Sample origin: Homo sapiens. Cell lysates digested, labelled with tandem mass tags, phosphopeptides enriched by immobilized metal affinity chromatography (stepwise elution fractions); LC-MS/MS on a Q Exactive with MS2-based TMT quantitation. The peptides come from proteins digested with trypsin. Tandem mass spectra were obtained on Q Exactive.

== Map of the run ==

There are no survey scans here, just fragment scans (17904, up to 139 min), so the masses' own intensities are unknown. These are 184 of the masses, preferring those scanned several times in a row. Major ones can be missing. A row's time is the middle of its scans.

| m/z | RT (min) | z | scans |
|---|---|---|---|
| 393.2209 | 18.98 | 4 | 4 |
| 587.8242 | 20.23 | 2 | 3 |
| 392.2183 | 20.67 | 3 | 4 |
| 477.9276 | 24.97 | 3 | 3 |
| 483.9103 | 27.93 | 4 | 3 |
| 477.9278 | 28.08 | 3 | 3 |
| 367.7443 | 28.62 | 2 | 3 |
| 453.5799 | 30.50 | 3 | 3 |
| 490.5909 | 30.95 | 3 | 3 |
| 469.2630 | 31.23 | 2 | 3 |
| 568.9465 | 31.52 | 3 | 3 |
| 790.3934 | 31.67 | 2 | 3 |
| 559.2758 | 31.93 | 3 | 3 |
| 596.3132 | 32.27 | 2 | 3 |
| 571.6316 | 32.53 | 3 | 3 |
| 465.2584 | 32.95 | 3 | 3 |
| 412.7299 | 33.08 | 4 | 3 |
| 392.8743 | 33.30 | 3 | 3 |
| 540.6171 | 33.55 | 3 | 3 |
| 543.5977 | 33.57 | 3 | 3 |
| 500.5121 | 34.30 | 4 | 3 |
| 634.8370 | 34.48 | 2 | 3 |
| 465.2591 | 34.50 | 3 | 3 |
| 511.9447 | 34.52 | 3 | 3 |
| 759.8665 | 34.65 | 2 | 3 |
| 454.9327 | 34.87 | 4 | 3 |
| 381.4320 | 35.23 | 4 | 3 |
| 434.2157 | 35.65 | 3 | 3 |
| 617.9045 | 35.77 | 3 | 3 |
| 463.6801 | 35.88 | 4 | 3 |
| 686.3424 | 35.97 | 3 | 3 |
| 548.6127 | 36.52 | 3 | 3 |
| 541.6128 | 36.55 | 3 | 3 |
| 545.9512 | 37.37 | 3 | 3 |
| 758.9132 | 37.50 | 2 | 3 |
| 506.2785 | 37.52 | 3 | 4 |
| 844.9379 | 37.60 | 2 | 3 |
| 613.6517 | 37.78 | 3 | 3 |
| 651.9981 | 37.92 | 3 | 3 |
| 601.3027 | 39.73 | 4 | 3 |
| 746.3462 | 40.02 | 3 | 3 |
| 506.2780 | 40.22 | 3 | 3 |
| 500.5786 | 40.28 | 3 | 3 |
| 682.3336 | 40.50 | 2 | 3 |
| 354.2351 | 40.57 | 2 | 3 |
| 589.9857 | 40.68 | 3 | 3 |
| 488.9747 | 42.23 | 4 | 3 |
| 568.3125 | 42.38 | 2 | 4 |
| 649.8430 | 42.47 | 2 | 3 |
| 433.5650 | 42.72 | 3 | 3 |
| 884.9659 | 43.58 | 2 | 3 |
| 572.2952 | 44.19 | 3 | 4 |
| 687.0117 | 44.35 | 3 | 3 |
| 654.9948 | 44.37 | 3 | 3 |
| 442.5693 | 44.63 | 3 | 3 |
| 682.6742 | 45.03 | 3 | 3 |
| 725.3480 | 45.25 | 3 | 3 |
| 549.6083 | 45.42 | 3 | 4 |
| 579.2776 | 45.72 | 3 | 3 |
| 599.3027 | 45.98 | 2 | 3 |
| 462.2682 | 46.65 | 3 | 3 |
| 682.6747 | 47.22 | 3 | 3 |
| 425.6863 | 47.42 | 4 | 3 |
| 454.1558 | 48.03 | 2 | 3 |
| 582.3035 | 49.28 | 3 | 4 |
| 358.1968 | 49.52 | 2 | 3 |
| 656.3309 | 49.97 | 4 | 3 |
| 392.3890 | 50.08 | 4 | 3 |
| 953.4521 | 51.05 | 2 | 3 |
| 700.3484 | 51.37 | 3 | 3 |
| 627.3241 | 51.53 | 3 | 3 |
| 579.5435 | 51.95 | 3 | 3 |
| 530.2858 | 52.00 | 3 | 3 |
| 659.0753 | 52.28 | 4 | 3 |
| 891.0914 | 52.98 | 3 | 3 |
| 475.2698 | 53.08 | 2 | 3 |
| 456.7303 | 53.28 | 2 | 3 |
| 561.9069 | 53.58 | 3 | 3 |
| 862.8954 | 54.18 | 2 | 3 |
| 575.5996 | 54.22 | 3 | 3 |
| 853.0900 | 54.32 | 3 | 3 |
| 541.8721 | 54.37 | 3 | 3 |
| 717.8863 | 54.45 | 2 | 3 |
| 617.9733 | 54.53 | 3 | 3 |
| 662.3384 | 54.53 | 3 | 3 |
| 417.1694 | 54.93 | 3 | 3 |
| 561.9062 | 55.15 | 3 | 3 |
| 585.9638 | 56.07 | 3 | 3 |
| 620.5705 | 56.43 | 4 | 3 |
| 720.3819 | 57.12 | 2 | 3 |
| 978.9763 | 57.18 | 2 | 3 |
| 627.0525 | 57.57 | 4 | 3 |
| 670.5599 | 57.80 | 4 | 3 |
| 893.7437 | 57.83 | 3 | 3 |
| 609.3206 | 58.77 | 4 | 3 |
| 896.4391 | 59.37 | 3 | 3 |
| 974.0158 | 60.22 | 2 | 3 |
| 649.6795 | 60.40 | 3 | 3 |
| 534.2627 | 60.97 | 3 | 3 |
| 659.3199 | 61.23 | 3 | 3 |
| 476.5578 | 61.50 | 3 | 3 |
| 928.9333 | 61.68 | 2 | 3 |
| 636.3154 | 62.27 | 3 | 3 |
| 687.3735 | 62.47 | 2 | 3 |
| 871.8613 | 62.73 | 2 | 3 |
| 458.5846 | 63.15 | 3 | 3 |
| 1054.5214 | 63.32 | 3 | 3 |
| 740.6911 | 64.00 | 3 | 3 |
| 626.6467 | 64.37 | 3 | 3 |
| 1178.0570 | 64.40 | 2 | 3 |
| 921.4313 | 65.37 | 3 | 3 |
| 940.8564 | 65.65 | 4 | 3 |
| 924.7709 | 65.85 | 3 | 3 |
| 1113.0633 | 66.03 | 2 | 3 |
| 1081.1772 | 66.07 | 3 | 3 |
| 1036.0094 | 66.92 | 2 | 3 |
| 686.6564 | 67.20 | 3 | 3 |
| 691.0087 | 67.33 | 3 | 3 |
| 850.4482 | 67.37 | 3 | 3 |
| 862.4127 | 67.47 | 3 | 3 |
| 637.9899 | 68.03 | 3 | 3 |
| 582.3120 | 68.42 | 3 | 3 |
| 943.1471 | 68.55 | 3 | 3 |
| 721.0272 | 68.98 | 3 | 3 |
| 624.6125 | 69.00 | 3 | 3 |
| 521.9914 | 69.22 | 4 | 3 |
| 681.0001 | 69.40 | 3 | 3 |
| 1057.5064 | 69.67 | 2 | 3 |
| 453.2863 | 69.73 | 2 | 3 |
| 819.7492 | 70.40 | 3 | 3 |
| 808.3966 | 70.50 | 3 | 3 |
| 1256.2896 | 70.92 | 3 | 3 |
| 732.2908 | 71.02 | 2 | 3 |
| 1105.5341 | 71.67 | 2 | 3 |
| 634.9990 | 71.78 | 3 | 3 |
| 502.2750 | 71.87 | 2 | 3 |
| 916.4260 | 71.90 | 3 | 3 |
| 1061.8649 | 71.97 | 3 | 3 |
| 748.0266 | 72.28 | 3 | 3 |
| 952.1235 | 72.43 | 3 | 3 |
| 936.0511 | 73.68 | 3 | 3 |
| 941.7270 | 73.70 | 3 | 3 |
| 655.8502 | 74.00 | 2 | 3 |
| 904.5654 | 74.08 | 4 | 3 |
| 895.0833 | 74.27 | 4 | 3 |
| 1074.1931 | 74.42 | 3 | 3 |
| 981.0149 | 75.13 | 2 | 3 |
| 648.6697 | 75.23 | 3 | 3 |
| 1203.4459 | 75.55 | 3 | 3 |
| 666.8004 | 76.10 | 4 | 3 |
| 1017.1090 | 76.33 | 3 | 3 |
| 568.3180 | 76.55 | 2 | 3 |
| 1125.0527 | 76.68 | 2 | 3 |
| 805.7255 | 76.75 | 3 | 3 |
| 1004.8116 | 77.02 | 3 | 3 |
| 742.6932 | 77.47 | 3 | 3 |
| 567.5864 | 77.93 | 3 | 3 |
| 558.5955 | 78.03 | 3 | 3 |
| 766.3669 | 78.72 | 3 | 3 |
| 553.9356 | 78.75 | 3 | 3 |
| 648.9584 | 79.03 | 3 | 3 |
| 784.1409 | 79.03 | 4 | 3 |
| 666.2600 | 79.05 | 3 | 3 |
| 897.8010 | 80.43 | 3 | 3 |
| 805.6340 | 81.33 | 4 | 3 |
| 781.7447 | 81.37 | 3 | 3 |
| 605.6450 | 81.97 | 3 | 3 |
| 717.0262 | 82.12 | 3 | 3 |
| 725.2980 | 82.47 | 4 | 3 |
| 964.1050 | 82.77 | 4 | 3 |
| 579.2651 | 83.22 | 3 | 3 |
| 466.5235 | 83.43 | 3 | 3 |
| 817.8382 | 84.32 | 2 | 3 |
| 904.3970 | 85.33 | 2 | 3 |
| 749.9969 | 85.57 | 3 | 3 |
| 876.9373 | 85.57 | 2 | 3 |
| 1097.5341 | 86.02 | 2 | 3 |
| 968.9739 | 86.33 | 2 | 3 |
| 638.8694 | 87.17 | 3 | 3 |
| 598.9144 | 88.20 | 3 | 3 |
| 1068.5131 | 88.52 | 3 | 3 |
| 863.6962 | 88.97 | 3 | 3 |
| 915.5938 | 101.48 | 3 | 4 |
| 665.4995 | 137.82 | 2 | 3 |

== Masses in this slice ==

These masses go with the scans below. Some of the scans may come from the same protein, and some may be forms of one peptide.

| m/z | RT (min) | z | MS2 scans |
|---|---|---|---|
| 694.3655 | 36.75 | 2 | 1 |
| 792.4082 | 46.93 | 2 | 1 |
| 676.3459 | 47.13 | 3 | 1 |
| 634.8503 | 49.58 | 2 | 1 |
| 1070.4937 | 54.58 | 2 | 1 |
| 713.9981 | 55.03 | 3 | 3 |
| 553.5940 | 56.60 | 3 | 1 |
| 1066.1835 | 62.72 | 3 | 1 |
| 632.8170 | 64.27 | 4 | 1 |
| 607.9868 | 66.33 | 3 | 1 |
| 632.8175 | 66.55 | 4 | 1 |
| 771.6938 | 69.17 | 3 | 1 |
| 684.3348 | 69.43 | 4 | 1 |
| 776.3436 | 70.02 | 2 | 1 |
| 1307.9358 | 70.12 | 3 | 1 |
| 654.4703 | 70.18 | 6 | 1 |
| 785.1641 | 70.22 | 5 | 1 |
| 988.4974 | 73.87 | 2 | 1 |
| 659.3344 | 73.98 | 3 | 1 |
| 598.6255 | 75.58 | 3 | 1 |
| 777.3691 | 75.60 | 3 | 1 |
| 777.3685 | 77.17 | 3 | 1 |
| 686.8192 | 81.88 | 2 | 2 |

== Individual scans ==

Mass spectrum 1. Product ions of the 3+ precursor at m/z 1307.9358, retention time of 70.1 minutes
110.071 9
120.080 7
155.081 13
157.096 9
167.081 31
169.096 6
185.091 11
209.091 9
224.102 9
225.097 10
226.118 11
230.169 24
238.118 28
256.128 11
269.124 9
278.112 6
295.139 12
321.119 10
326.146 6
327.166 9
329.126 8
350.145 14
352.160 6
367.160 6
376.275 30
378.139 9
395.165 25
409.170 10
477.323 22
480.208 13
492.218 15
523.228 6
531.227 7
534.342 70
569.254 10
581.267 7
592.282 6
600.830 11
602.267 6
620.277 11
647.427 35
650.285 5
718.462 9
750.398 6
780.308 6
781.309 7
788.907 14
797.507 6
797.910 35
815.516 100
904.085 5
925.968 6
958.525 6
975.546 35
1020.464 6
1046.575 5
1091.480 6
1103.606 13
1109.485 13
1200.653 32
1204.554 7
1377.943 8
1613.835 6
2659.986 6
Ion assignments:
y1 +K[+229.1629]: 376.275
y2 +T: 477.323
y3 +G: 534.342
y4 +L: 647.427
y5 +A: 718.462
y6 +P: 815.516
y7 +C[+57.0215]: 975.546
y8 +A: 1046.575
y9 +G: 1103.606
y10 +P: 1200.653
y10(2+): 600.830
b6: 569.254
b11: 1109.485
y6-H2O: 797.507
y7-NH3: 958.525
y16-H3PO4(2+): 797.910
b4-H2O: 409.170
b5-H2O: 480.208
b11-H2O: 1091.480
b12-H2O: 1204.554
int(PG): 155.081
int(PS-CO): 157.096
int(PS-H2O): 167.081
int(AP): 169.096
int(PS): 185.091
int(SH): 225.097
int(APG): 226.118
int(PSA-H2O): 238.118
int(PSA): 256.128
int(PGGG): 269.124
int(PGGGG): 326.146
int(PSAA): 327.166
int(AC[+57.0215]P): 329.126
immonium H: 110.071
immonium F: 120.080
intact tag: 230.169
Possible peptides:
1. [+42.0106]-AEPSAATQSHSISSSSFGAEPSAPGGGGS[+79.9663]PGAC[+57.0215]PALGTK[+229.1629]	leaning
From: Reticulon-3 (RTN3, O95197), if the peptide is right

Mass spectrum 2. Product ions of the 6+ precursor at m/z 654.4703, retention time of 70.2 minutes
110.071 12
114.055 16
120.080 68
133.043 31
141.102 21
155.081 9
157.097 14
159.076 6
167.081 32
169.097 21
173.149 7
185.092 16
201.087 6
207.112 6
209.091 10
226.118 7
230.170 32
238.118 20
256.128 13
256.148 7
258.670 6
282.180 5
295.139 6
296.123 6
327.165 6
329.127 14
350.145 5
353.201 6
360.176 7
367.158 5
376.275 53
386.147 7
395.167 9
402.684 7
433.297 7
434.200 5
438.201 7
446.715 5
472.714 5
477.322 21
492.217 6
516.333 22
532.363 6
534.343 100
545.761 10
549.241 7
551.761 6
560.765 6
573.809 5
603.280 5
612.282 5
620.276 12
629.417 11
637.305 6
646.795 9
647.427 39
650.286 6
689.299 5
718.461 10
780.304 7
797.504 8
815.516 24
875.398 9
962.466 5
Ion assignments:
y1 +K[+229.1629]: 376.275
y2 +T: 477.322
y3 +G: 534.343
y4 +L: 647.427
y5 +A: 718.461
y6 +P: 815.516
b1 +[+42.0106]-A: 114.055
y3-H2O: 516.333
y3-H2O(2+): 258.670
y4-H2O: 629.417
y6-H2O: 797.504
b13-NH3(2+): 646.795
int(AP-CO): 141.102
int(PG): 155.081
int(PS-CO): 157.097
int(SA): 159.076
int(PS-H2O): 167.081
int(AP): 169.097
int(PS): 185.092
int(AE): 201.087
int(APG): 226.118
int(PSA-H2O): 238.118
int(PSA): 256.128
int(PAL): 282.180
int(PSAA): 327.165
int(AC[+57.0215]P): 329.127
int(PGAC[+57.0215]): 386.147
immonium H: 110.071
immonium F: 120.080
immonium C(cam): 133.043
intact tag: 230.170
Possible peptides:
1. [+42.0106]-AEPSAATQSHSISSSSFGAEPSAPGGGGS[+79.9663]PGAC[+57.0215]PALGTK[+229.1629]	doubtful
2. [+42.0106]-AEPSAAT[+79.9663]QSHSISSSSFGAEPSAPGGGGSPGAC[+57.0215]PALGTK[+229.1629]	doubtful
3. [+42.0106]-AEPSAATQSHS[+79.9663]ISSSSFGAEPSAPGGGGSPGAC[+57.0215]PALGTK[+229.1629]	doubtful
4. [+42.0106]-AEPSAATQSHSIS[+79.9663]SSSFGAEPSAPGGGGSPGAC[+57.0215]PALGTK[+229.1629]	doubtful
The fragments leave the site open.
From: Reticulon-3 (RTN3, O95197), if the peptide is right

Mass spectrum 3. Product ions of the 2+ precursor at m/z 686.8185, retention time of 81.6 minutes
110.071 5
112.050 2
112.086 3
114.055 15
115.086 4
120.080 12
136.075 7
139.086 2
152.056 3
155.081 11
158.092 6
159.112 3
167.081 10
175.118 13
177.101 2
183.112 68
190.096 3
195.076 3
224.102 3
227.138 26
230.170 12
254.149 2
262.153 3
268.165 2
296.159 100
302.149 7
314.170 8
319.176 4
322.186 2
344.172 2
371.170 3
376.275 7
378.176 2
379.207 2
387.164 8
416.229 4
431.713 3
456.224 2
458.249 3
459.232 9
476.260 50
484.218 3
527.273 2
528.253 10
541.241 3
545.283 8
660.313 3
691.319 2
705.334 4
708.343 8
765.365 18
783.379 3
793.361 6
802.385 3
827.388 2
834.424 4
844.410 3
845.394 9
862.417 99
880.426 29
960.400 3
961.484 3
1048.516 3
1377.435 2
Ion assignments:
y1 +R: 175.118
y2 +F: 322.186
y3 +G: 379.207
y4 +P: 476.260
y8: 960.400
b1 +[+42.0106]-A: 114.055
b2 +L: 227.138
b3 +S: 314.170
y1-NH3: 158.092
y4-H2O: 458.249
y4-NH3: 459.232
y5-H3PO4: 545.283
y6-H3PO4: 708.343
y7-H3PO4: 765.365
y8-H3PO4: 862.417
y8-H3PO4(2+): 431.713
y9-H3PO4: 961.484
y10-H3PO4: 1048.516
b3-H2O: 296.159
int(PG): 155.081
int(VPG): 254.149
int(PGF): 302.149
immonium R-NH3: 112.086
immonium F: 120.080
immonium Y: 136.075
Possible peptides:
1. [+42.0106]-ALSVPGYS[+79.9663]PGFR	confident
From: Protein downstream neighbor of Son (DONSON, Q9NYP3)

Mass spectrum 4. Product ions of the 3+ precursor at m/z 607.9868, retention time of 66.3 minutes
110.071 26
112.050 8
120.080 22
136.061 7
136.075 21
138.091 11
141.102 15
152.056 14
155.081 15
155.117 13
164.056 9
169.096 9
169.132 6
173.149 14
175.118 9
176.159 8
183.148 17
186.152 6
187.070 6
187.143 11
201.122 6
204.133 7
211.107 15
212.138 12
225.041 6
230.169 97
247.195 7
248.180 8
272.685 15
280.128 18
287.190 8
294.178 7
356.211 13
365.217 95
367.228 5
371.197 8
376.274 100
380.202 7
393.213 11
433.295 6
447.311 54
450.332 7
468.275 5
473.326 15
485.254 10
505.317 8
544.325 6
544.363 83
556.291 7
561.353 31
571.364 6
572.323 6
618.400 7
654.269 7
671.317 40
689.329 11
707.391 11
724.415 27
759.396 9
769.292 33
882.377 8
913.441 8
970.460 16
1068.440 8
Ion assignments:
y1 +K[+229.1629]: 376.274
y2 +A: 447.311
y3 +P: 544.363
y3(2+): 272.685
b1 +[+229.1629]-G: 287.190
b4 +S[+79.9663]EA: 654.269
b5 +D: 769.292
b6 +I: 882.377
b8 +EG: 1068.440
b2-H3PO4: 356.211
b3-H3PO4: 485.254
b4-H3PO4: 556.291
b5-H3PO4: 671.317
b7-H3PO4: 913.441
b8-H3PO4: 970.460
int(GPLP): 365.217
intact tag: 230.169
Possible peptides:
1. [+229.1629]-GS[+79.9663]EADIEGPLPAK[+229.1629]	confident
From: Protein SON (SON, P18583)

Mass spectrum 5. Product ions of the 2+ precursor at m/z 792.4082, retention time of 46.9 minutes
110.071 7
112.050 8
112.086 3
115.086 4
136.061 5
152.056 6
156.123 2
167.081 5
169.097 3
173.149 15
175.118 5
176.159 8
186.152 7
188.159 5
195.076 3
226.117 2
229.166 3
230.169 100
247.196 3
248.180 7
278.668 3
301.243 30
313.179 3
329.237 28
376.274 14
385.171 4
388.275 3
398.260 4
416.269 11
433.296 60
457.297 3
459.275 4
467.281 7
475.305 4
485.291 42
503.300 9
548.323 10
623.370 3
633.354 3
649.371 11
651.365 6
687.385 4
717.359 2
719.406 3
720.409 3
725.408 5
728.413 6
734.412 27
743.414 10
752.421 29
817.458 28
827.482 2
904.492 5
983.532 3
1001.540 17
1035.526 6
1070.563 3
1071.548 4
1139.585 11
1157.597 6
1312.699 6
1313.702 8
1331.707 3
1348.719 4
Ion assignments:
y1 +K[+229.1629]: 376.274
y2 +G: 433.296
y3 +D: 548.323
y4 +T: 649.371
y5 +A: 720.409
y6 +P: 817.458
y7 +S: 904.492
y8 +P: 1001.540
b1 +[+229.1629]-V: 329.237
b2 +S: 416.269
y8-H2O: 983.532
y9-H3PO4: 1070.563
y10-H3PO4: 1157.597
b2-H2O: 398.260
b3-H3PO4: 485.291
a1: 301.243
a2: 388.275
prec-H3PO4(2+): 743.414
int(PA): 169.097
int(PATD): 385.171
intact tag: 230.169
Possible peptides:
1. [+229.1629]-VSS[+79.9663]PSPATDGK[+229.1629]	confident
From: PHD finger protein 20-like protein 1 (PHF20L1, A8MW92)

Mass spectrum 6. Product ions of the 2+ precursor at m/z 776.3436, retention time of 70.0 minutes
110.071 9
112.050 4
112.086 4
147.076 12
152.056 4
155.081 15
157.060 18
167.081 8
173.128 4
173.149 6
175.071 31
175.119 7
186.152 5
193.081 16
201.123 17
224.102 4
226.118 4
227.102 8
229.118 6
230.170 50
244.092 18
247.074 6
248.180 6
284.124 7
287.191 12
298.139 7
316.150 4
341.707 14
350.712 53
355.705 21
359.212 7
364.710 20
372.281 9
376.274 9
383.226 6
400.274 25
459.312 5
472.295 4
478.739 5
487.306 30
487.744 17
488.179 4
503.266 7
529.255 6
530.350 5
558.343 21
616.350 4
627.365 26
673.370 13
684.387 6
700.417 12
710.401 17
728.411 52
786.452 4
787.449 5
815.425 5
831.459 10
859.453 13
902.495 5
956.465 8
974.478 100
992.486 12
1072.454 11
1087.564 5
Ion assignments:
y2 +SS: 193.081
b1 +[+229.1629]-G: 287.191
b2 +L: 400.274
b3 +S: 487.306
b4 +A: 558.343
b8: 1072.454
y2-H2O: 175.071
b5-H3PO4: 627.365
b6-H3PO4: 728.411
b7-H3PO4: 859.453
b8-H3PO4: 974.478
b9-H3PO4: 1087.564
a2: 372.281
a3: 459.312
a4: 530.350
int(LS-CO): 173.128
int(LS): 201.123
int(DL): 229.118
int(MD): 247.074
int(DLS-H2O): 298.139
int(DLS): 316.150
intact tag: 230.170
Possible peptides:
1. [+229.1629]-GLSAS[+79.9663]TMDLSSSS	fairly confident
2. [+229.1629]-GLSAST[+79.9663]MDLSSSS	doubtful
The fragments leave the site open.
From: Kinesin light chain 4 (KLC4, Q9NSK0)

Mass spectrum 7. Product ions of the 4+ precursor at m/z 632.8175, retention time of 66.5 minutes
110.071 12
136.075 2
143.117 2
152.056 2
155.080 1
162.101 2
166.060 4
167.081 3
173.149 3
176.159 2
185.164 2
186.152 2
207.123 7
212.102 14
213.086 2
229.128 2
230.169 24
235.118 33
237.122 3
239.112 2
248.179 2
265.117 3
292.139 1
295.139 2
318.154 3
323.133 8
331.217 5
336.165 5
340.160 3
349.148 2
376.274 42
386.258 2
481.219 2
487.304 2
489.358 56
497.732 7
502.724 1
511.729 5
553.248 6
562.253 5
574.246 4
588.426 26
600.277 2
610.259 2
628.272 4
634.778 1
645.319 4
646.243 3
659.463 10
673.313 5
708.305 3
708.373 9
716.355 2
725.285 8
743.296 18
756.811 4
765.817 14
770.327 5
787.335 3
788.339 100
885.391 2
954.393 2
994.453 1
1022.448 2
Ion assignments:
y1 +K[+229.1629]: 376.274
y2 +L: 489.358
y3 +V: 588.426
y4 +A: 659.463
b1 +[+229.1629]-T: 331.217
b2 +Y[+79.9663]: 574.246
b3 +V: 673.313
b4 +D: 788.339
b5 +P: 885.391
b6 +H: 1022.448
b6(2+): 511.729
b7(2+) +T: 562.253
b9(2+) +YE: 708.305
b10(2+) +D: 765.817
b4-H2O: 770.327
b6-H2O(2+): 502.724
b7-H2O(2+): 553.248
b8-H2O(2+): 634.778
b10-H2O(2+): 756.811
a3: 645.319
a6: 994.453
int(PH-CO): 207.123
int(PN): 212.102
int(DP): 213.086
int(PH): 235.118
int(TY-CO): 237.122
int(HT): 239.112
int(TY): 265.117
int(PHT-H2O): 318.154
int(PHT): 336.165
int(PNQ): 340.160
int(PHTYE): 628.272
int(PHTYED): 743.296
immonium H: 110.071
immonium Y: 136.075
intact tag: 230.169
Possible peptides:
1. [+229.1629]-TY[+79.9663]VDPHTYEDPNQAVLK[+229.1629]	confident
From: Ephrin type-A receptor 2 (EPHA2, P29317)

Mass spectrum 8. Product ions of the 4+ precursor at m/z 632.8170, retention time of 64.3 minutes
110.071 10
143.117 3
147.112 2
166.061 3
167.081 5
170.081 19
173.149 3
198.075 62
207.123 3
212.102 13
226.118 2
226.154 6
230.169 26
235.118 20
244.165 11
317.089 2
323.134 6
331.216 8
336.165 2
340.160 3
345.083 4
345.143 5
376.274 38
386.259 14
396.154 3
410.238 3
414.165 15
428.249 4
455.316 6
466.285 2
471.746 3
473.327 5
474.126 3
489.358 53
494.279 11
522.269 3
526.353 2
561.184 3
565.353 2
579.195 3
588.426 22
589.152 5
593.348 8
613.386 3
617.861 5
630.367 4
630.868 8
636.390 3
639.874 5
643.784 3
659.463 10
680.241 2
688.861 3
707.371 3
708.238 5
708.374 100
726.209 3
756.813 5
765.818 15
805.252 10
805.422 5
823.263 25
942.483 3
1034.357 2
Same precursor as scan 7, but 2 min earlier. A modification may sit on another residue here, which would move the fragments between the two sites. Recurring here: that scan's b1, b10(2+), y1, y2, y3 and y4.
Ion assignments:
y1 +K[+229.1629]: 376.274
y2 +L: 489.358
y3 +V: 588.426
y4 +A: 659.463
b1 +[+229.1629]-T: 331.216
b2 +Y: 494.279
b3 +V: 593.348
b4 +D: 708.374
b5 +P: 805.422
b6 +H: 942.483
b6(2+): 471.746
b7(2+) +T: 522.269
b8(2+) +Y[+79.9663]: 643.784
b10(2+) +ED: 765.818
b10-H2O(2+): 756.813
a2: 466.285
a3: 565.353
int(PH-CO): 207.123
int(PN): 212.102
int(PH): 235.118
int(TY[+79.9663]-CO): 317.089
int(PHT): 336.165
int(PNQ): 340.160
int(TY[+79.9663]): 345.083
int(TY[+79.9663]E): 474.126
int(PHTY[+79.9663]): 579.195
int(TY[+79.9663]ED): 589.152
int(PHTY[+79.9663]E): 708.238
int(PHTY[+79.9663]ED): 823.263
immonium H: 110.071
intact tag: 230.169
Possible peptides:
1. [+229.1629]-TYVDPHTY[+79.9663]EDPNQAVLK[+229.1629]	fairly confident
From: Ephrin type-A receptor 2 (EPHA2, P29317)

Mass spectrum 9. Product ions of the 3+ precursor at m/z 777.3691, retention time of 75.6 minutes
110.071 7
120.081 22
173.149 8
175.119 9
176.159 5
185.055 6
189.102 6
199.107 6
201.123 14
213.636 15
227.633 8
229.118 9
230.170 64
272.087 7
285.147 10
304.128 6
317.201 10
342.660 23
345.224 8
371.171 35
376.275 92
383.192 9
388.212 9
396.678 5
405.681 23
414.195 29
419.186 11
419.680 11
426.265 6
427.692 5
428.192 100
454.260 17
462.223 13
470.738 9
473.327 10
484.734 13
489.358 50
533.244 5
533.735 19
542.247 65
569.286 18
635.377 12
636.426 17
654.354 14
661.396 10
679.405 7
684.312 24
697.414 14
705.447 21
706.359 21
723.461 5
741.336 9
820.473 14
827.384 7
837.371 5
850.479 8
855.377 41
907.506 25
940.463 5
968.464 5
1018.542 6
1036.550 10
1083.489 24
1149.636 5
Ion assignments:
y1 +K[+229.1629]: 376.275
y2 +L: 489.358
y3 +F: 636.426
b1 +[+229.1629]-S: 317.201
b2 +H: 454.260
b2(2+): 227.633
b3 +D: 569.286
b3(2+): 285.147
b4 +D: 684.312
b4(2+): 342.660
b5 +G: 741.336
b5(2+): 371.171
b6 +N: 855.377
b6(2+): 428.192
b7 +I: 968.464
b7(2+): 484.734
b8 +D: 1083.489
b8(2+): 542.247
y4-H3PO4: 705.447
y5-H3PO4: 820.473
y6-H3PO4: 907.506
y7-H3PO4: 1036.550
y8-H3PO4: 1149.636
b6-H2O: 837.371
b6-H2O(2+): 419.186
b6-NH3(2+): 419.680
b8-H2O(2+): 533.244
b8-NH3(2+): 533.735
a2: 426.265
a6: 827.384
a7: 940.463
int(ID-CO): 201.123
int(ID): 229.118
immonium H: 110.071
immonium F: 120.081
intact tag: 230.170
Possible peptides:
1. [+229.1629]-SHDDGNIDLESDS[+79.9663]FLK[+229.1629]	leaning
2. [+229.1629]-SHDDGNIDLES[+79.9663]DSFLK[+229.1629]	doubtful
The fragments leave the site open.
From: Protein SON (SON, P18583)

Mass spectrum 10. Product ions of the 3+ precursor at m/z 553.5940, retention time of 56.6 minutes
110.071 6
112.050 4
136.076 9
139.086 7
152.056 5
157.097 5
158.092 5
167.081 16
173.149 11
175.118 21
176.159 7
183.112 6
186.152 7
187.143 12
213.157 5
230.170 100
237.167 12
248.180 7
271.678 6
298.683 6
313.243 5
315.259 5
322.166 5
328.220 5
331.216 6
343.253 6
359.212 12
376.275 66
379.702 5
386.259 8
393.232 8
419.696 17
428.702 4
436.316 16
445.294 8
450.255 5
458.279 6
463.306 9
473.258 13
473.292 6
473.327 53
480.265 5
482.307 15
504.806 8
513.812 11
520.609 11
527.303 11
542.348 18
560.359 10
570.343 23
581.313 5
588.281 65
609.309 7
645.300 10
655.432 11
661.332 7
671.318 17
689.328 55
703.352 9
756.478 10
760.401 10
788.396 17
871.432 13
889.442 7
Ion assignments:
y1 +K[+229.1629]: 376.275
y2 +S: 463.306
b1 +[+229.1629]-L: 343.253
y2-H2O: 445.294
a1: 315.259
intact tag: 230.170
Possible peptides:
1. [+229.1629]-LS[+79.9663]M[+15.9949]INT[+79.9663]MSK[+229.1629]	doubtful
2. [+229.1629]-LS[+79.9663]MINT[+79.9663]M[+15.9949]SK[+229.1629]	doubtful
3. [+229.1629]-LSM[+15.9949]INT[+79.9663]MS[+79.9663]K[+229.1629]	doubtful
The fragments leave the site open.
From: Endophilin-A1 (SH3GL2, Q99962), if the peptide is right

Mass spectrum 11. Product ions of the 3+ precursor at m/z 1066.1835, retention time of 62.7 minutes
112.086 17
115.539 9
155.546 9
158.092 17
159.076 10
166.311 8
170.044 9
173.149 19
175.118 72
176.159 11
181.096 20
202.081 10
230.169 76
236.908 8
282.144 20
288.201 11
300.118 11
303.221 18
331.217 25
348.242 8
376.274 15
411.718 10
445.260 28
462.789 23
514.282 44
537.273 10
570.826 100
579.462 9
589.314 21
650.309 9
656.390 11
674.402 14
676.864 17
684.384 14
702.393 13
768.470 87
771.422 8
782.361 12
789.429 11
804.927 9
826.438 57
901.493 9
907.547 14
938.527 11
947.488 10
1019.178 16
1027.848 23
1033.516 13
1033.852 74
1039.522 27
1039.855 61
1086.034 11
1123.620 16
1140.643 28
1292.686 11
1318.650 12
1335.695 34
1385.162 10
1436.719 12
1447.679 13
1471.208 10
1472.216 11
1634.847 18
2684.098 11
Ion assignments:
y1 +R: 175.118
y2 +L: 288.201
y7: 768.470
y8(2+) +R: 462.789
y10 +SE: 1140.643
y10(2+): 570.826
y12(2+) +PD: 676.864
y15(2+) +PTT: 826.438
b1 +[+229.1629]-T: 331.217
b2 +N: 445.260
b4 +SG: 589.314
b5 +I: 702.393
b6 +S: 789.429
b8 +SA: 947.488
y1-NH3: 158.092
y8-NH3: 907.547
y10-NH3: 1123.620
y12-NH3: 1335.695
y15-NH3: 1634.847
b3-H2O: 514.282
b5-H2O: 684.384
b6-H2O: 771.422
b13-H3PO4: 1318.650
b14-H3PO4: 1447.679
a1: 303.221
a5: 674.402
prec-H3PO4(3+): 1033.516
int(SA): 159.076
int(NS): 202.081
int(PDS): 300.118
immonium R-NH3: 112.086
intact tag: 230.169
Possible peptides:
1. [+229.1629]-TNSGISSAS[+79.9663]GGSTEPTTPDSERPAQALLR	tentative
2. [+229.1629]-TNSGISS[+79.9663]ASGGSTEPTTPDSERPAQALLR	doubtful
3. [+229.1629]-TNSGISSASGGS[+79.9663]TEPTTPDSERPAQALLR	doubtful
The fragments leave the site open.
From: Ral GTPase-activating protein subunit beta (RALGAPB, Q86X10)

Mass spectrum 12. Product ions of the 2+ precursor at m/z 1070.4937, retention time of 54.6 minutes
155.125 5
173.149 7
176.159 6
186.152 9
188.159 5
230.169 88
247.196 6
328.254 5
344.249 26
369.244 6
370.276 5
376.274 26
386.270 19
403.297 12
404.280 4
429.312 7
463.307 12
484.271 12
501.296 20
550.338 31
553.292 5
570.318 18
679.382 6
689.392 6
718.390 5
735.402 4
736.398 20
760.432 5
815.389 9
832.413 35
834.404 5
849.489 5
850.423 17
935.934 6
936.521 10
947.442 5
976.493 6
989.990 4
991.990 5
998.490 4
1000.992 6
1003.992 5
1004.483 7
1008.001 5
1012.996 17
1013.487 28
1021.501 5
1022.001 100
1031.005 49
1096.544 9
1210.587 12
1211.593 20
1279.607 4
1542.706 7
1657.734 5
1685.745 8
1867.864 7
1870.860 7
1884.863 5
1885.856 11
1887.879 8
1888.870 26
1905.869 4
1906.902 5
Ion assignments:
y1 +K[+229.1629]: 376.274
y2 +S: 463.307
y3 +S: 550.338
y4 +E: 679.382
y5 +G: 736.398
y6 +L: 849.489
y7 +S: 936.521
y8 +C[+57.0215]: 1096.544
y9 +N: 1210.587
b1 +[+229.1629]-R: 386.270
b2 +D: 501.296
y5-H2O: 718.390
b2-NH3: 484.271
b3-H3PO4: 570.318
b5-H3PO4: 832.413
prec-H3PO4(2+): 1021.501
intact tag: 230.169
Possible peptides:
1. [+229.1629]-RDS[+79.9663]FDNC[+57.0215]SLGESSK[+229.1629]	fairly confident
From: Telomere-associated protein RIF1 (RIF1, Q5UIP0)

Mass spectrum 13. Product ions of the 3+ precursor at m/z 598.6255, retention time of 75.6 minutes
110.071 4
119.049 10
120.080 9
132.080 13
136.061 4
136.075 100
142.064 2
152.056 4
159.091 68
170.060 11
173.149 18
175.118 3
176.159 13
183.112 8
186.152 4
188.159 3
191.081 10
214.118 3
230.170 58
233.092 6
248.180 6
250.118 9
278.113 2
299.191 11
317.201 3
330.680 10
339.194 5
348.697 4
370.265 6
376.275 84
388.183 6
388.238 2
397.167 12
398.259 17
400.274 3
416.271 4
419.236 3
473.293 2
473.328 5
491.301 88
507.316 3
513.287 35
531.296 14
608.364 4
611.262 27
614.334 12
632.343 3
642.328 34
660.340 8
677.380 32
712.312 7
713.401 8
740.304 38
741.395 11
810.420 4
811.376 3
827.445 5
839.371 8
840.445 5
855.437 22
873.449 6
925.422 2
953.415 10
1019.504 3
Ion assignments: nothing assigned
Possible peptides: no reliable match

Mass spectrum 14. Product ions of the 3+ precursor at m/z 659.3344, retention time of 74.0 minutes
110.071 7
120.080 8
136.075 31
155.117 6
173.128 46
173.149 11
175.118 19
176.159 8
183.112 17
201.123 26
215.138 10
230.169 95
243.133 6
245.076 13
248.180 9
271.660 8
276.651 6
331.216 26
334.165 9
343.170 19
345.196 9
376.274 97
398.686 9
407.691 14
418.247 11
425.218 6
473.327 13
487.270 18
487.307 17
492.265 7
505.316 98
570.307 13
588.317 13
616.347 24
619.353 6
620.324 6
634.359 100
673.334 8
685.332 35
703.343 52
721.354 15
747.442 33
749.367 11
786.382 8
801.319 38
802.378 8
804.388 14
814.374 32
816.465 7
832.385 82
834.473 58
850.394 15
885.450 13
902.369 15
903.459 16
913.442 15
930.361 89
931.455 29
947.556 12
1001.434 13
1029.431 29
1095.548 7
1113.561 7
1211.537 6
Ion assignments:
y1 +K[+229.1629]: 376.274
y2 +E: 505.316
y3 +E: 634.359
y4 +L: 747.442
y5 +S: 834.473
y6 +L: 947.556
b1 +[+229.1629]-T: 331.216
b2 +S: 418.247
b5 +S[+79.9663]TD: 801.319
b6 +E: 930.361
b7 +V: 1029.431
y2-H2O: 487.307
y3-H2O: 616.347
y5-H2O: 816.465
b3-H3PO4: 487.270
b4-H3PO4: 588.317
b5-H3PO4: 703.343
b6-H3PO4: 832.385
b7-H3PO4: 931.455
b9-H2O: 1211.537
a6: 902.369
a7: 1001.434
int(LS-CO): 173.128
int(LS-H2O): 183.112
int(LS): 201.123
int(LE-CO): 215.138
int(LE): 243.133
int(DE): 245.076
intact tag: 230.169
Possible peptides:
1. [+229.1629]-TSS[+79.9663]TDEVLSLEEK[+229.1629]	leaning
2. [+229.1629]-TSST[+79.9663]DEVLSLEEK[+229.1629]	doubtful
The fragments leave the site open.
From: Isoform E47 of Transcription factor E2-alpha (TCF3, P15923-2)

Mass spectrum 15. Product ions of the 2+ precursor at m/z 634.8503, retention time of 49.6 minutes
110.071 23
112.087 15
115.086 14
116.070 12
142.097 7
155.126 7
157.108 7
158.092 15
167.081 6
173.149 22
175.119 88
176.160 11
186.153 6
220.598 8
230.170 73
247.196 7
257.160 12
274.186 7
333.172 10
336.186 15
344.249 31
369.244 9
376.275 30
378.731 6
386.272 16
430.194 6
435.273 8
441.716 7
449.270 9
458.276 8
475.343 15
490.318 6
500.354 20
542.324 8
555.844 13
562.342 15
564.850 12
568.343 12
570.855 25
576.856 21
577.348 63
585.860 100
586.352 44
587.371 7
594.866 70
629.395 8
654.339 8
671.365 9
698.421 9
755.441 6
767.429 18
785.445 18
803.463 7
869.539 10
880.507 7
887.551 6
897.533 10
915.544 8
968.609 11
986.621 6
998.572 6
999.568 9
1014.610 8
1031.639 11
Ion assignments:
y1 +R: 175.119
y2 +V: 274.186
y4 +LL: 500.354
y5 +E: 629.395
b1 +[+229.1629]-R: 386.272
b5(2+): 441.716
y1-H2O: 157.108
y1-NH3: 158.092
y2-NH3: 257.160
y6-H3PO4: 698.421
y7-H3PO4: 785.445
b3-H3PO4: 542.324
b4-H3PO4: 671.365
b4-H3PO4(2+): 336.186
b6-H3PO4: 897.533
b6-H3PO4(2+): 449.270
prec-H3PO4(2+): 585.860
immonium R-NH3: 112.087
intact tag: 230.170
Possible peptides:
1. [+229.1629]-RSS[+79.9663]ELLVR	fairly confident
2. [+229.1629]-RS[+79.9663]SELLVR	doubtful
The fragments leave the site open.
From: Kinesin light chain 4 (KLC4, Q9NSK0)

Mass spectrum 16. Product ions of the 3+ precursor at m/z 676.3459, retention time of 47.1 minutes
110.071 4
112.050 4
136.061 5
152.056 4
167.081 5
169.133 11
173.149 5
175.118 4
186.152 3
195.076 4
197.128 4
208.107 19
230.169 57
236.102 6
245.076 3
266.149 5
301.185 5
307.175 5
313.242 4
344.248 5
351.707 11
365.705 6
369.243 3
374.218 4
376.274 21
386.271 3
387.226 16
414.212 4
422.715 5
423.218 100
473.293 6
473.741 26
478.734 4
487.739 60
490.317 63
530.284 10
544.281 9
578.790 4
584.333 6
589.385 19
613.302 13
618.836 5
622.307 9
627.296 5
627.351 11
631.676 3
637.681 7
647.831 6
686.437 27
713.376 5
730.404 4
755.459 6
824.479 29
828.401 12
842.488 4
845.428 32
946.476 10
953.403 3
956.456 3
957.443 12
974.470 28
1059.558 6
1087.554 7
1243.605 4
Ion assignments:
y1 +K[+229.1629]: 376.274
y2 +N: 490.317
y3 +V: 589.385
y4 +P: 686.437
b1 +[+229.1629]-R: 386.271
b3(2+) +SQ: 301.185
b4 +E: 730.404
b4(2+): 365.705
b5 +D: 845.428
b5(2+): 423.218
b6 +E: 974.470
b6(2+): 487.739
b7 +I: 1087.554
b7(2+): 544.281
y2-NH3: 473.293
y5-H2O: 755.459
y6-H3PO4: 842.488
b3-NH3: 584.333
b4-NH3: 713.376
b5-NH3: 828.401
b5-H2O(2+): 414.212
b6-H2O: 956.456
b6-NH3: 957.443
b6-H2O(2+): 478.734
b8-H3PO4(2+): 578.790
b9-H3PO4: 1243.605
b9-H3PO4(2+): 622.307
a6: 946.476
a7: 1059.558
int(PV-CO): 169.133
int(PV): 197.128
int(ED): 245.076
intact tag: 230.169
Possible peptides:
1. [+229.1629]-RSQEDEIS[+79.9663]SPVNK[+229.1629]	tentative
2. [+229.1629]-RSQEDEISS[+79.9663]PVNK[+229.1629]	tentative
The fragments leave the site open.
From: Telomere-associated protein RIF1 (RIF1, Q5UIP0)

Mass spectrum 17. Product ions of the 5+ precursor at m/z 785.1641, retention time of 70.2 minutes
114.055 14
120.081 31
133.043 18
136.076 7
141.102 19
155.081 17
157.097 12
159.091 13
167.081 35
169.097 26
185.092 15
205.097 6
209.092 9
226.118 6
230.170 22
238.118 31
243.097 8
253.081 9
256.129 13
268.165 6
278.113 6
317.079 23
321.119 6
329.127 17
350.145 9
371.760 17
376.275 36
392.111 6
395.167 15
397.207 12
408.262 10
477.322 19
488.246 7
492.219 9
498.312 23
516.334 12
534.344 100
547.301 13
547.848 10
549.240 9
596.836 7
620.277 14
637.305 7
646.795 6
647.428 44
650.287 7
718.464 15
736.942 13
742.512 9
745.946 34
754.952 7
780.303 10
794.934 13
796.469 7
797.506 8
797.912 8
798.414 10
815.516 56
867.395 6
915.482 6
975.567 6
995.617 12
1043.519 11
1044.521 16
Ion assignments:
y1 +K[+229.1629]: 376.275
y2 +T: 477.322
y3 +G: 534.344
y4 +L: 647.428
y5 +A: 718.464
y6 +P: 815.516
y6(2+): 408.262
b1 +[+42.0106]-A: 114.055
b2 +E: 243.097
y3-H2O: 516.334
y6-H2O: 797.506
y16-H3PO4(2+): 797.912
b13-NH3(2+): 646.795
int(APG): 226.118
int(PSA-H2O): 238.118
int(PSA): 256.129
int(AC[+57.0215]P): 329.127
immonium F: 120.081
immonium C(cam): 133.043
intact tag: 230.170
y16-H3PO4(2+)+i: 798.414
Possible peptides:
1. [+42.0106]-AEPSAATQSHSISSSSFGAEPSAPGGGGS[+79.9663]PGAC[+57.0215]PALGTK[+229.1629]	tentative
2. [+42.0106]-AEPSAAT[+79.9663]QSHSISSSSFGAEPSAPGGGGSPGAC[+57.0215]PALGTK[+229.1629]	doubtful
3. [+42.0106]-AEPS[+79.9663]AATQSHSISSSSFGAEPSAPGGGGSPGAC[+57.0215]PALGTK[+229.1629]	doubtful
4. [+42.0106]-AEPSAATQS[+79.9663]HSISSSSFGAEPSAPGGGGSPGAC[+57.0215]PALGTK[+229.1629]	doubtful
The fragments leave the site open.
From: Reticulon-3 (RTN3, O95197), if the peptide is right

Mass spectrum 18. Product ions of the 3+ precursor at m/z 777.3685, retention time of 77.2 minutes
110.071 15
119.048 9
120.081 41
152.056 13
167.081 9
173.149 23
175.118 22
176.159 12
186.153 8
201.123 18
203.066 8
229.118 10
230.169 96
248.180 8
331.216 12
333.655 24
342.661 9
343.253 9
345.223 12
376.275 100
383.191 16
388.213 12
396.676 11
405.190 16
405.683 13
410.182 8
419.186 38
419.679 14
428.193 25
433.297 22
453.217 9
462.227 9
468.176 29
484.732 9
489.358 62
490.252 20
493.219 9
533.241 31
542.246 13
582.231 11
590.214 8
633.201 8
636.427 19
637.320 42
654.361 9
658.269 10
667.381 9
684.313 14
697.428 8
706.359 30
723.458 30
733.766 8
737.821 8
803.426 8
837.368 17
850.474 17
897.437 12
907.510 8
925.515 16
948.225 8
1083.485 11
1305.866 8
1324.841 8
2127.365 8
Ion assignments:
y1 +K[+229.1629]: 376.275
y2 +L: 489.358
y3 +F: 636.427
y4 +S: 723.458
y6 +SD: 925.515
b6(2+): 468.176
b8(2+) +ID: 582.231
y6-H2O: 907.510
b4-H3PO4(2+): 333.655
b6-H3PO4: 837.368
b6-H3PO4(2+): 419.186
b8-H3PO4(2+): 533.241
immonium H: 110.071
immonium F: 120.081
intact tag: 230.169
Possible peptides:
1. [+229.1629]-S[+79.9663]HDDGNIDLESDSFLK[+229.1629]	tentative
2. [+229.1629]-SHDDGNIDLES[+79.9663]DSFLK[+229.1629]	tentative
3. [+229.1629]-SHDDGNIDLESDS[+79.9663]FLK[+229.1629]	doubtful
The fragments leave the site open.
From: Protein SON (SON, P18583)

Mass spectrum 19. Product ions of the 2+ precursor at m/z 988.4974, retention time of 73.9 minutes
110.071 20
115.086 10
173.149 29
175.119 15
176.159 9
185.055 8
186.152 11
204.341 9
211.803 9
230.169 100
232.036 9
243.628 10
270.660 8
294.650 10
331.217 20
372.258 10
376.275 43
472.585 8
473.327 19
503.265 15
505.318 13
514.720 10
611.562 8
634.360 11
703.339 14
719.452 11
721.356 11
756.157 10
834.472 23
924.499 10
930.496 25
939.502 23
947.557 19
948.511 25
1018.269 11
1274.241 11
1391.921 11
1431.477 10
Ion assignments:
y1 +K[+229.1629]: 376.275
y2 +E: 505.318
y3 +E: 634.360
y5 +SL: 834.472
y6 +L: 947.557
b1 +[+229.1629]-T: 331.217
b5-H3PO4: 703.339
prec-H3PO4(2+): 939.502
intact tag: 230.169
Possible peptides:
1. [+229.1629]-TSST[+79.9663]DEVLSLEEK[+229.1629]	doubtful
2. [+229.1629]-TSS[+79.9663]TDEVLSLEEK[+229.1629]	doubtful
3. [+229.1629]-TS[+79.9663]STDEVLSLEEK[+229.1629]	doubtful
The fragments leave the site open.
From: Isoform E47 of Transcription factor E2-alpha (TCF3, P15923-2)

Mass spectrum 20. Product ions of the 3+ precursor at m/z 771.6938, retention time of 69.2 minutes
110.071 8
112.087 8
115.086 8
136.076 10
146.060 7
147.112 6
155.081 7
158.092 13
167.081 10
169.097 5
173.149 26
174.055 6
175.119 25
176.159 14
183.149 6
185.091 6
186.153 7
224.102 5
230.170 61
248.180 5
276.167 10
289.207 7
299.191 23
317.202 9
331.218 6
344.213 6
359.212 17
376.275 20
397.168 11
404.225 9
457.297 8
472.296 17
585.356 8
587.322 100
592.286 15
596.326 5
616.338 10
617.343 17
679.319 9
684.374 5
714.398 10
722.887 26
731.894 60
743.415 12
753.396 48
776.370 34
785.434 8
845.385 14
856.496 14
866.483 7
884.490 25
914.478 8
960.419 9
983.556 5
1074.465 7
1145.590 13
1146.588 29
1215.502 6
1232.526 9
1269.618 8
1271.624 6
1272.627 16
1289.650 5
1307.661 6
Ion assignments:
y1 +R: 175.119
y2 +T: 276.167
y3 +Q: 404.225
y5 +GM: 592.286
y6 +S: 679.319
y7 +P: 776.370
b1 +[+229.1629]-E: 359.212
b2 +L: 472.296
b3 +D: 587.322
b4 +P: 684.374
b6 +SL: 884.490
b7 +V: 983.556
y1-NH3: 158.092
y8-H3PO4: 845.385
y9-H3PO4: 960.419
y10-H3PO4: 1074.465
y12-H3PO4: 1232.526
b5-H2O: 753.396
b6-H2O: 866.483
a1: 331.218
a6: 856.496
int(PS-H2O): 167.081
int(PS): 185.091
immonium R-NH3: 112.087
intact tag: 230.170
Possible peptides:
1. [+229.1629]-ELDPSLVSANDS[+79.9663]PSGMQTR	confident
From: Telomere-associated protein RIF1 (RIF1, Q5UIP0)

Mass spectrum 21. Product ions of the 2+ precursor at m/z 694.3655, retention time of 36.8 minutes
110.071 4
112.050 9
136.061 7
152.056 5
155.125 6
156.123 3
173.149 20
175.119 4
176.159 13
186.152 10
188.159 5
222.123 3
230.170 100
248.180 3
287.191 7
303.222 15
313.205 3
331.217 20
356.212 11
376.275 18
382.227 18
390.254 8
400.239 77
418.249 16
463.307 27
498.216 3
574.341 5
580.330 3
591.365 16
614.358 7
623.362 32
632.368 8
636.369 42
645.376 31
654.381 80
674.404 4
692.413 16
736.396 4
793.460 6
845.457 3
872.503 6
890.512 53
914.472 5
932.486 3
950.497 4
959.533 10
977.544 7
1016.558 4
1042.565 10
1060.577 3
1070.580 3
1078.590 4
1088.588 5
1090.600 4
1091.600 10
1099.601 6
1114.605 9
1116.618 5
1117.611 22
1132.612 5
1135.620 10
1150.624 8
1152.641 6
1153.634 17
Ion assignments:
y1 +K[+229.1629]: 376.275
y2 +S: 463.307
y3 +Q: 591.365
y4 +T: 692.413
y5 +T: 793.460
y6 +P: 890.512
b1 +[+229.1629]-T: 331.217
b2 +S[+79.9663]: 498.216
y3-NH3: 574.341
y4-H2O: 674.404
y6-H2O: 872.503
y7-H3PO4: 959.533
b2-H3PO4: 400.239
b7-H3PO4: 914.472
a1: 303.222
prec-H3PO4(2+): 645.376
intact tag: 230.170
Possible peptides:
1. [+229.1629]-TS[+79.9663]PTTQSK[+229.1629]	confident
From: Telomere-associated protein RIF1 (RIF1, Q5UIP0)

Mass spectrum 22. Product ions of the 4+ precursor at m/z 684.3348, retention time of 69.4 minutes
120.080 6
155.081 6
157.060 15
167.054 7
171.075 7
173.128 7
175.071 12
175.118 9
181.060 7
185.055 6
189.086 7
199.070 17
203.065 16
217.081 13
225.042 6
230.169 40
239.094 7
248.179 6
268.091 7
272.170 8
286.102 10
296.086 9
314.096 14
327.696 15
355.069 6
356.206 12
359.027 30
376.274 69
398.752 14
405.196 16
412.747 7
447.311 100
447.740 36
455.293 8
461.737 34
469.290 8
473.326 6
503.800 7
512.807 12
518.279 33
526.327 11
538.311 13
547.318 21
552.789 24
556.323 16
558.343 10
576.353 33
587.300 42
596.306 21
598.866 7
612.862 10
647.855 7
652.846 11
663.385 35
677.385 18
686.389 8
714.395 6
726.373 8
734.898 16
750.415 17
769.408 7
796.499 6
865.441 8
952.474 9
Ion assignments:
y1 +K[+229.1629]: 376.274
y2 +A: 447.311
y3 +E: 576.353
y4 +S: 663.385
y5 +S: 750.415
y6 +D: 865.441
y7 +S: 952.474
b5(2+): 405.196
b6(2+) +L: 461.737
b7(2+) +L: 518.279
b11(2+): 726.373
y3-H2O: 558.343
b3-H3PO4: 526.327
b4-H3PO4(2+): 327.696
b5-H3PO4(2+): 356.206
b6-H3PO4(2+): 412.747
b7-H3PO4(2+): 469.290
b8-H3PO4(2+): 512.807
b8-H2O(2+): 552.789
b9-H3PO4(2+): 556.323
b10-H3PO4(2+): 612.862
b10-H2O(2+): 652.846
b11-H3PO4(2+): 677.385
b12-H3PO4(2+): 734.898
a3: 596.306
int(SS-H2O): 157.060
int(SS): 175.071
int(N[+0.9840]S-H2O): 185.055
int(SE-CO): 189.086
int(SE-H2O): 199.070
int(N[+0.9840]S): 203.065
int(SE): 217.081
intact tag: 230.169
Possible peptides:
1. [+229.1629]-RAS[+79.9663]QGLLSSIEN[+0.9840]SESDSSEAK[+229.1629]	leaning
2. [+229.1629]-RAS[+79.9663]QGLLSSIENSESDSSEAK[+229.1629] selected as M+1	doubtful
Either deamidation, or the instrument picked a heavier isotope.
From: Telomere-associated protein RIF1 (RIF1, Q5UIP0)

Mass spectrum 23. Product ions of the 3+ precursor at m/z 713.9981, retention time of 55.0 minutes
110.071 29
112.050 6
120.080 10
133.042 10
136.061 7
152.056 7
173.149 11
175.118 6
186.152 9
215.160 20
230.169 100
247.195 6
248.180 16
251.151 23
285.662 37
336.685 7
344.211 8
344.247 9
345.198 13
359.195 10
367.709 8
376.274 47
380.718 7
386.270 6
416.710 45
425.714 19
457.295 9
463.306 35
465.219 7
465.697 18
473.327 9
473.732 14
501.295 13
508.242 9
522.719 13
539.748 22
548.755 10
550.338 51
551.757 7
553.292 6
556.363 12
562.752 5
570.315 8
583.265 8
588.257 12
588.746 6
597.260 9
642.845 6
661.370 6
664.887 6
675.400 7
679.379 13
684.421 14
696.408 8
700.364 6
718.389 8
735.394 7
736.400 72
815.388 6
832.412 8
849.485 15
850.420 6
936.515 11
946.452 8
Same neutral mass as scan 12, at another charge and at about the same time. Recurring here: that scan's b2, y1, y2, y3, y4, y5, y6 and y7.
Ion assignments:
y1 +K[+229.1629]: 376.274
y2 +S: 463.306
y3 +S: 550.338
y4 +E: 679.379
y5 +G: 736.400
y6 +L: 849.485
y7 +S: 936.515
b1 +[+229.1629]-R: 386.270
b2 +D: 501.295
b2(2+): 251.151
b5(2+) +S[+79.9663]FD: 465.697
b6(2+) +N: 522.719
y4-H2O: 661.370
y5-H2O: 718.389
b3-H3PO4: 570.315
b3-H3PO4(2+): 285.662
b4-H3PO4(2+): 359.195
b5-H3PO4: 832.412
b5-H3PO4(2+): 416.710
b6-H3PO4: 946.452
b6-H3PO4(2+): 473.732
b8-H3PO4(2+): 597.260
immonium F: 120.080
immonium C(cam): 133.042
intact tag: 230.169
Possible peptides:
1. [+229.1629]-RDS[+79.9663]FDNC[+57.0215]SLGESSK[+229.1629]	confident
From: Telomere-associated protein RIF1 (RIF1, Q5UIP0)

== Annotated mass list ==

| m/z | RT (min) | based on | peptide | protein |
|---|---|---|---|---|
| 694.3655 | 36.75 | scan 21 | [+229.1629]-TS[+79.9663]PTTQSK[+229.1629] | RIF1 |
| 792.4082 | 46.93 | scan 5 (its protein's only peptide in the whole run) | [+229.1629]-VSS[+79.9663]PSPATDGK[+229.1629] | PHF20L1 (rests on one peptide) |
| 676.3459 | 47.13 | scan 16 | [+229.1629]-RSQEDEIS[+79.9663]SPVNK[+229.1629] (site uncertain) | RIF1 |
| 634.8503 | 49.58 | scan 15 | [+229.1629]-RSS[+79.9663]ELLVR (site uncertain) | KLC4 |
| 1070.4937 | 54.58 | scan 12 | [+229.1629]-RDS[+79.9663]FDNC[+57.0215]SLGESSK[+229.1629] | RIF1 |
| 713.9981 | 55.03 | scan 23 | [+229.1629]-RDS[+79.9663]FDNC[+57.0215]SLGESSK[+229.1629] | RIF1 |
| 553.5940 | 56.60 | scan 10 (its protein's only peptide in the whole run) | [+229.1629]-LS[+79.9663]M[+15.9949]INT[+79.9663]MSK[+229.1629] (only a guess) | SH3GL2, if the peptide is right (rests on one peptide) |
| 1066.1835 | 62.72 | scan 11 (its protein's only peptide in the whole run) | [+229.1629]-TNSGISSAS[+79.9663]GGSTEPTTPDSERPAQALLR (site uncertain) | RALGAPB (rests on one peptide) |
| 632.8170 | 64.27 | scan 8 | [+229.1629]-TYVDPHTY[+79.9663]EDPNQAVLK[+229.1629] | EPHA2 |
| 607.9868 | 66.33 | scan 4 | [+229.1629]-GS[+79.9663]EADIEGPLPAK[+229.1629] | SON |
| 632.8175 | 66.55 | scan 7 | [+229.1629]-TY[+79.9663]VDPHTYEDPNQAVLK[+229.1629] | EPHA2 |
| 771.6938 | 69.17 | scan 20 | [+229.1629]-ELDPSLVSANDS[+79.9663]PSGMQTR | RIF1 |
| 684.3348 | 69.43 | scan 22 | [+229.1629]-RAS[+79.9663]QGLLSSIEN[+0.9840]SESDSSEAK[+229.1629] (uncertain) | RIF1 |
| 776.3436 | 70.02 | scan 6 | [+229.1629]-GLSAS[+79.9663]TMDLSSSS (site uncertain) | KLC4 |
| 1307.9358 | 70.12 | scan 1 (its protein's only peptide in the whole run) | [+42.0106]-AEPSAATQSHSISSSSFGAEPSAPGGGGS[+79.9663]PGAC[+57.0215]PALGTK[+229.1629] (uncertain) | RTN3, if the peptide is right (rests on one peptide) |
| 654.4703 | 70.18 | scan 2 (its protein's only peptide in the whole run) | [+42.0106]-AEPSAATQSHSISSSSFGAEPSAPGGGGS[+79.9663]PGAC[+57.0215]PALGTK[+229.1629] (only a guess) | RTN3, if the peptide is right (rests on one peptide) |
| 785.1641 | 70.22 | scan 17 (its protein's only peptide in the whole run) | [+42.0106]-AEPSAATQSHSISSSSFGAEPSAPGGGGS[+79.9663]PGAC[+57.0215]PALGTK[+229.1629] (only a guess) | RTN3, if the peptide is right (rests on one peptide) |
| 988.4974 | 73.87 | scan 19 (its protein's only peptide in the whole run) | [+229.1629]-TSST[+79.9663]DEVLSLEEK[+229.1629] (site uncertain) | TCF3 (rests on one peptide) |
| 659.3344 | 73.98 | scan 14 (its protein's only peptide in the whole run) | [+229.1629]-TSS[+79.9663]TDEVLSLEEK[+229.1629] (site uncertain) | TCF3 (rests on one peptide) |
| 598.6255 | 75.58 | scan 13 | unlabelled | - |
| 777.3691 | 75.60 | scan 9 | [+229.1629]-SHDDGNIDLESDS[+79.9663]FLK[+229.1629] (site uncertain) | SON |
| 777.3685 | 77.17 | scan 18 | [+229.1629]-S[+79.9663]HDDGNIDLESDSFLK[+229.1629] (site uncertain) | SON |
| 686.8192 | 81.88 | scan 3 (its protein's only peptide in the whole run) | [+42.0106]-ALSVPGYS[+79.9663]PGFR | DONSON (rests on one peptide) |

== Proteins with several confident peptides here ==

- Scans 4, 9 and 18: 2 peptides of Protein SON (SON, P18583). These scans cover residues 142-157 and 1650-1662 of its 2426 residues.
- Scans 6 and 15: 2 peptides of Kinesin light chain 4 (KLC4, Q9NSK0). These scans cover residues 564-571 and 607-619 of its 619 residues.
- Scans 12, 16, 20, 21, 22 and 23: 5 peptides of Telomere-associated protein RIF1 (RIF1, Q5UIP0). These scans cover residues 1540-1560, 1686-1699, 2150-2168, 2188-2200 and 2242-2249 of its 2472 residues.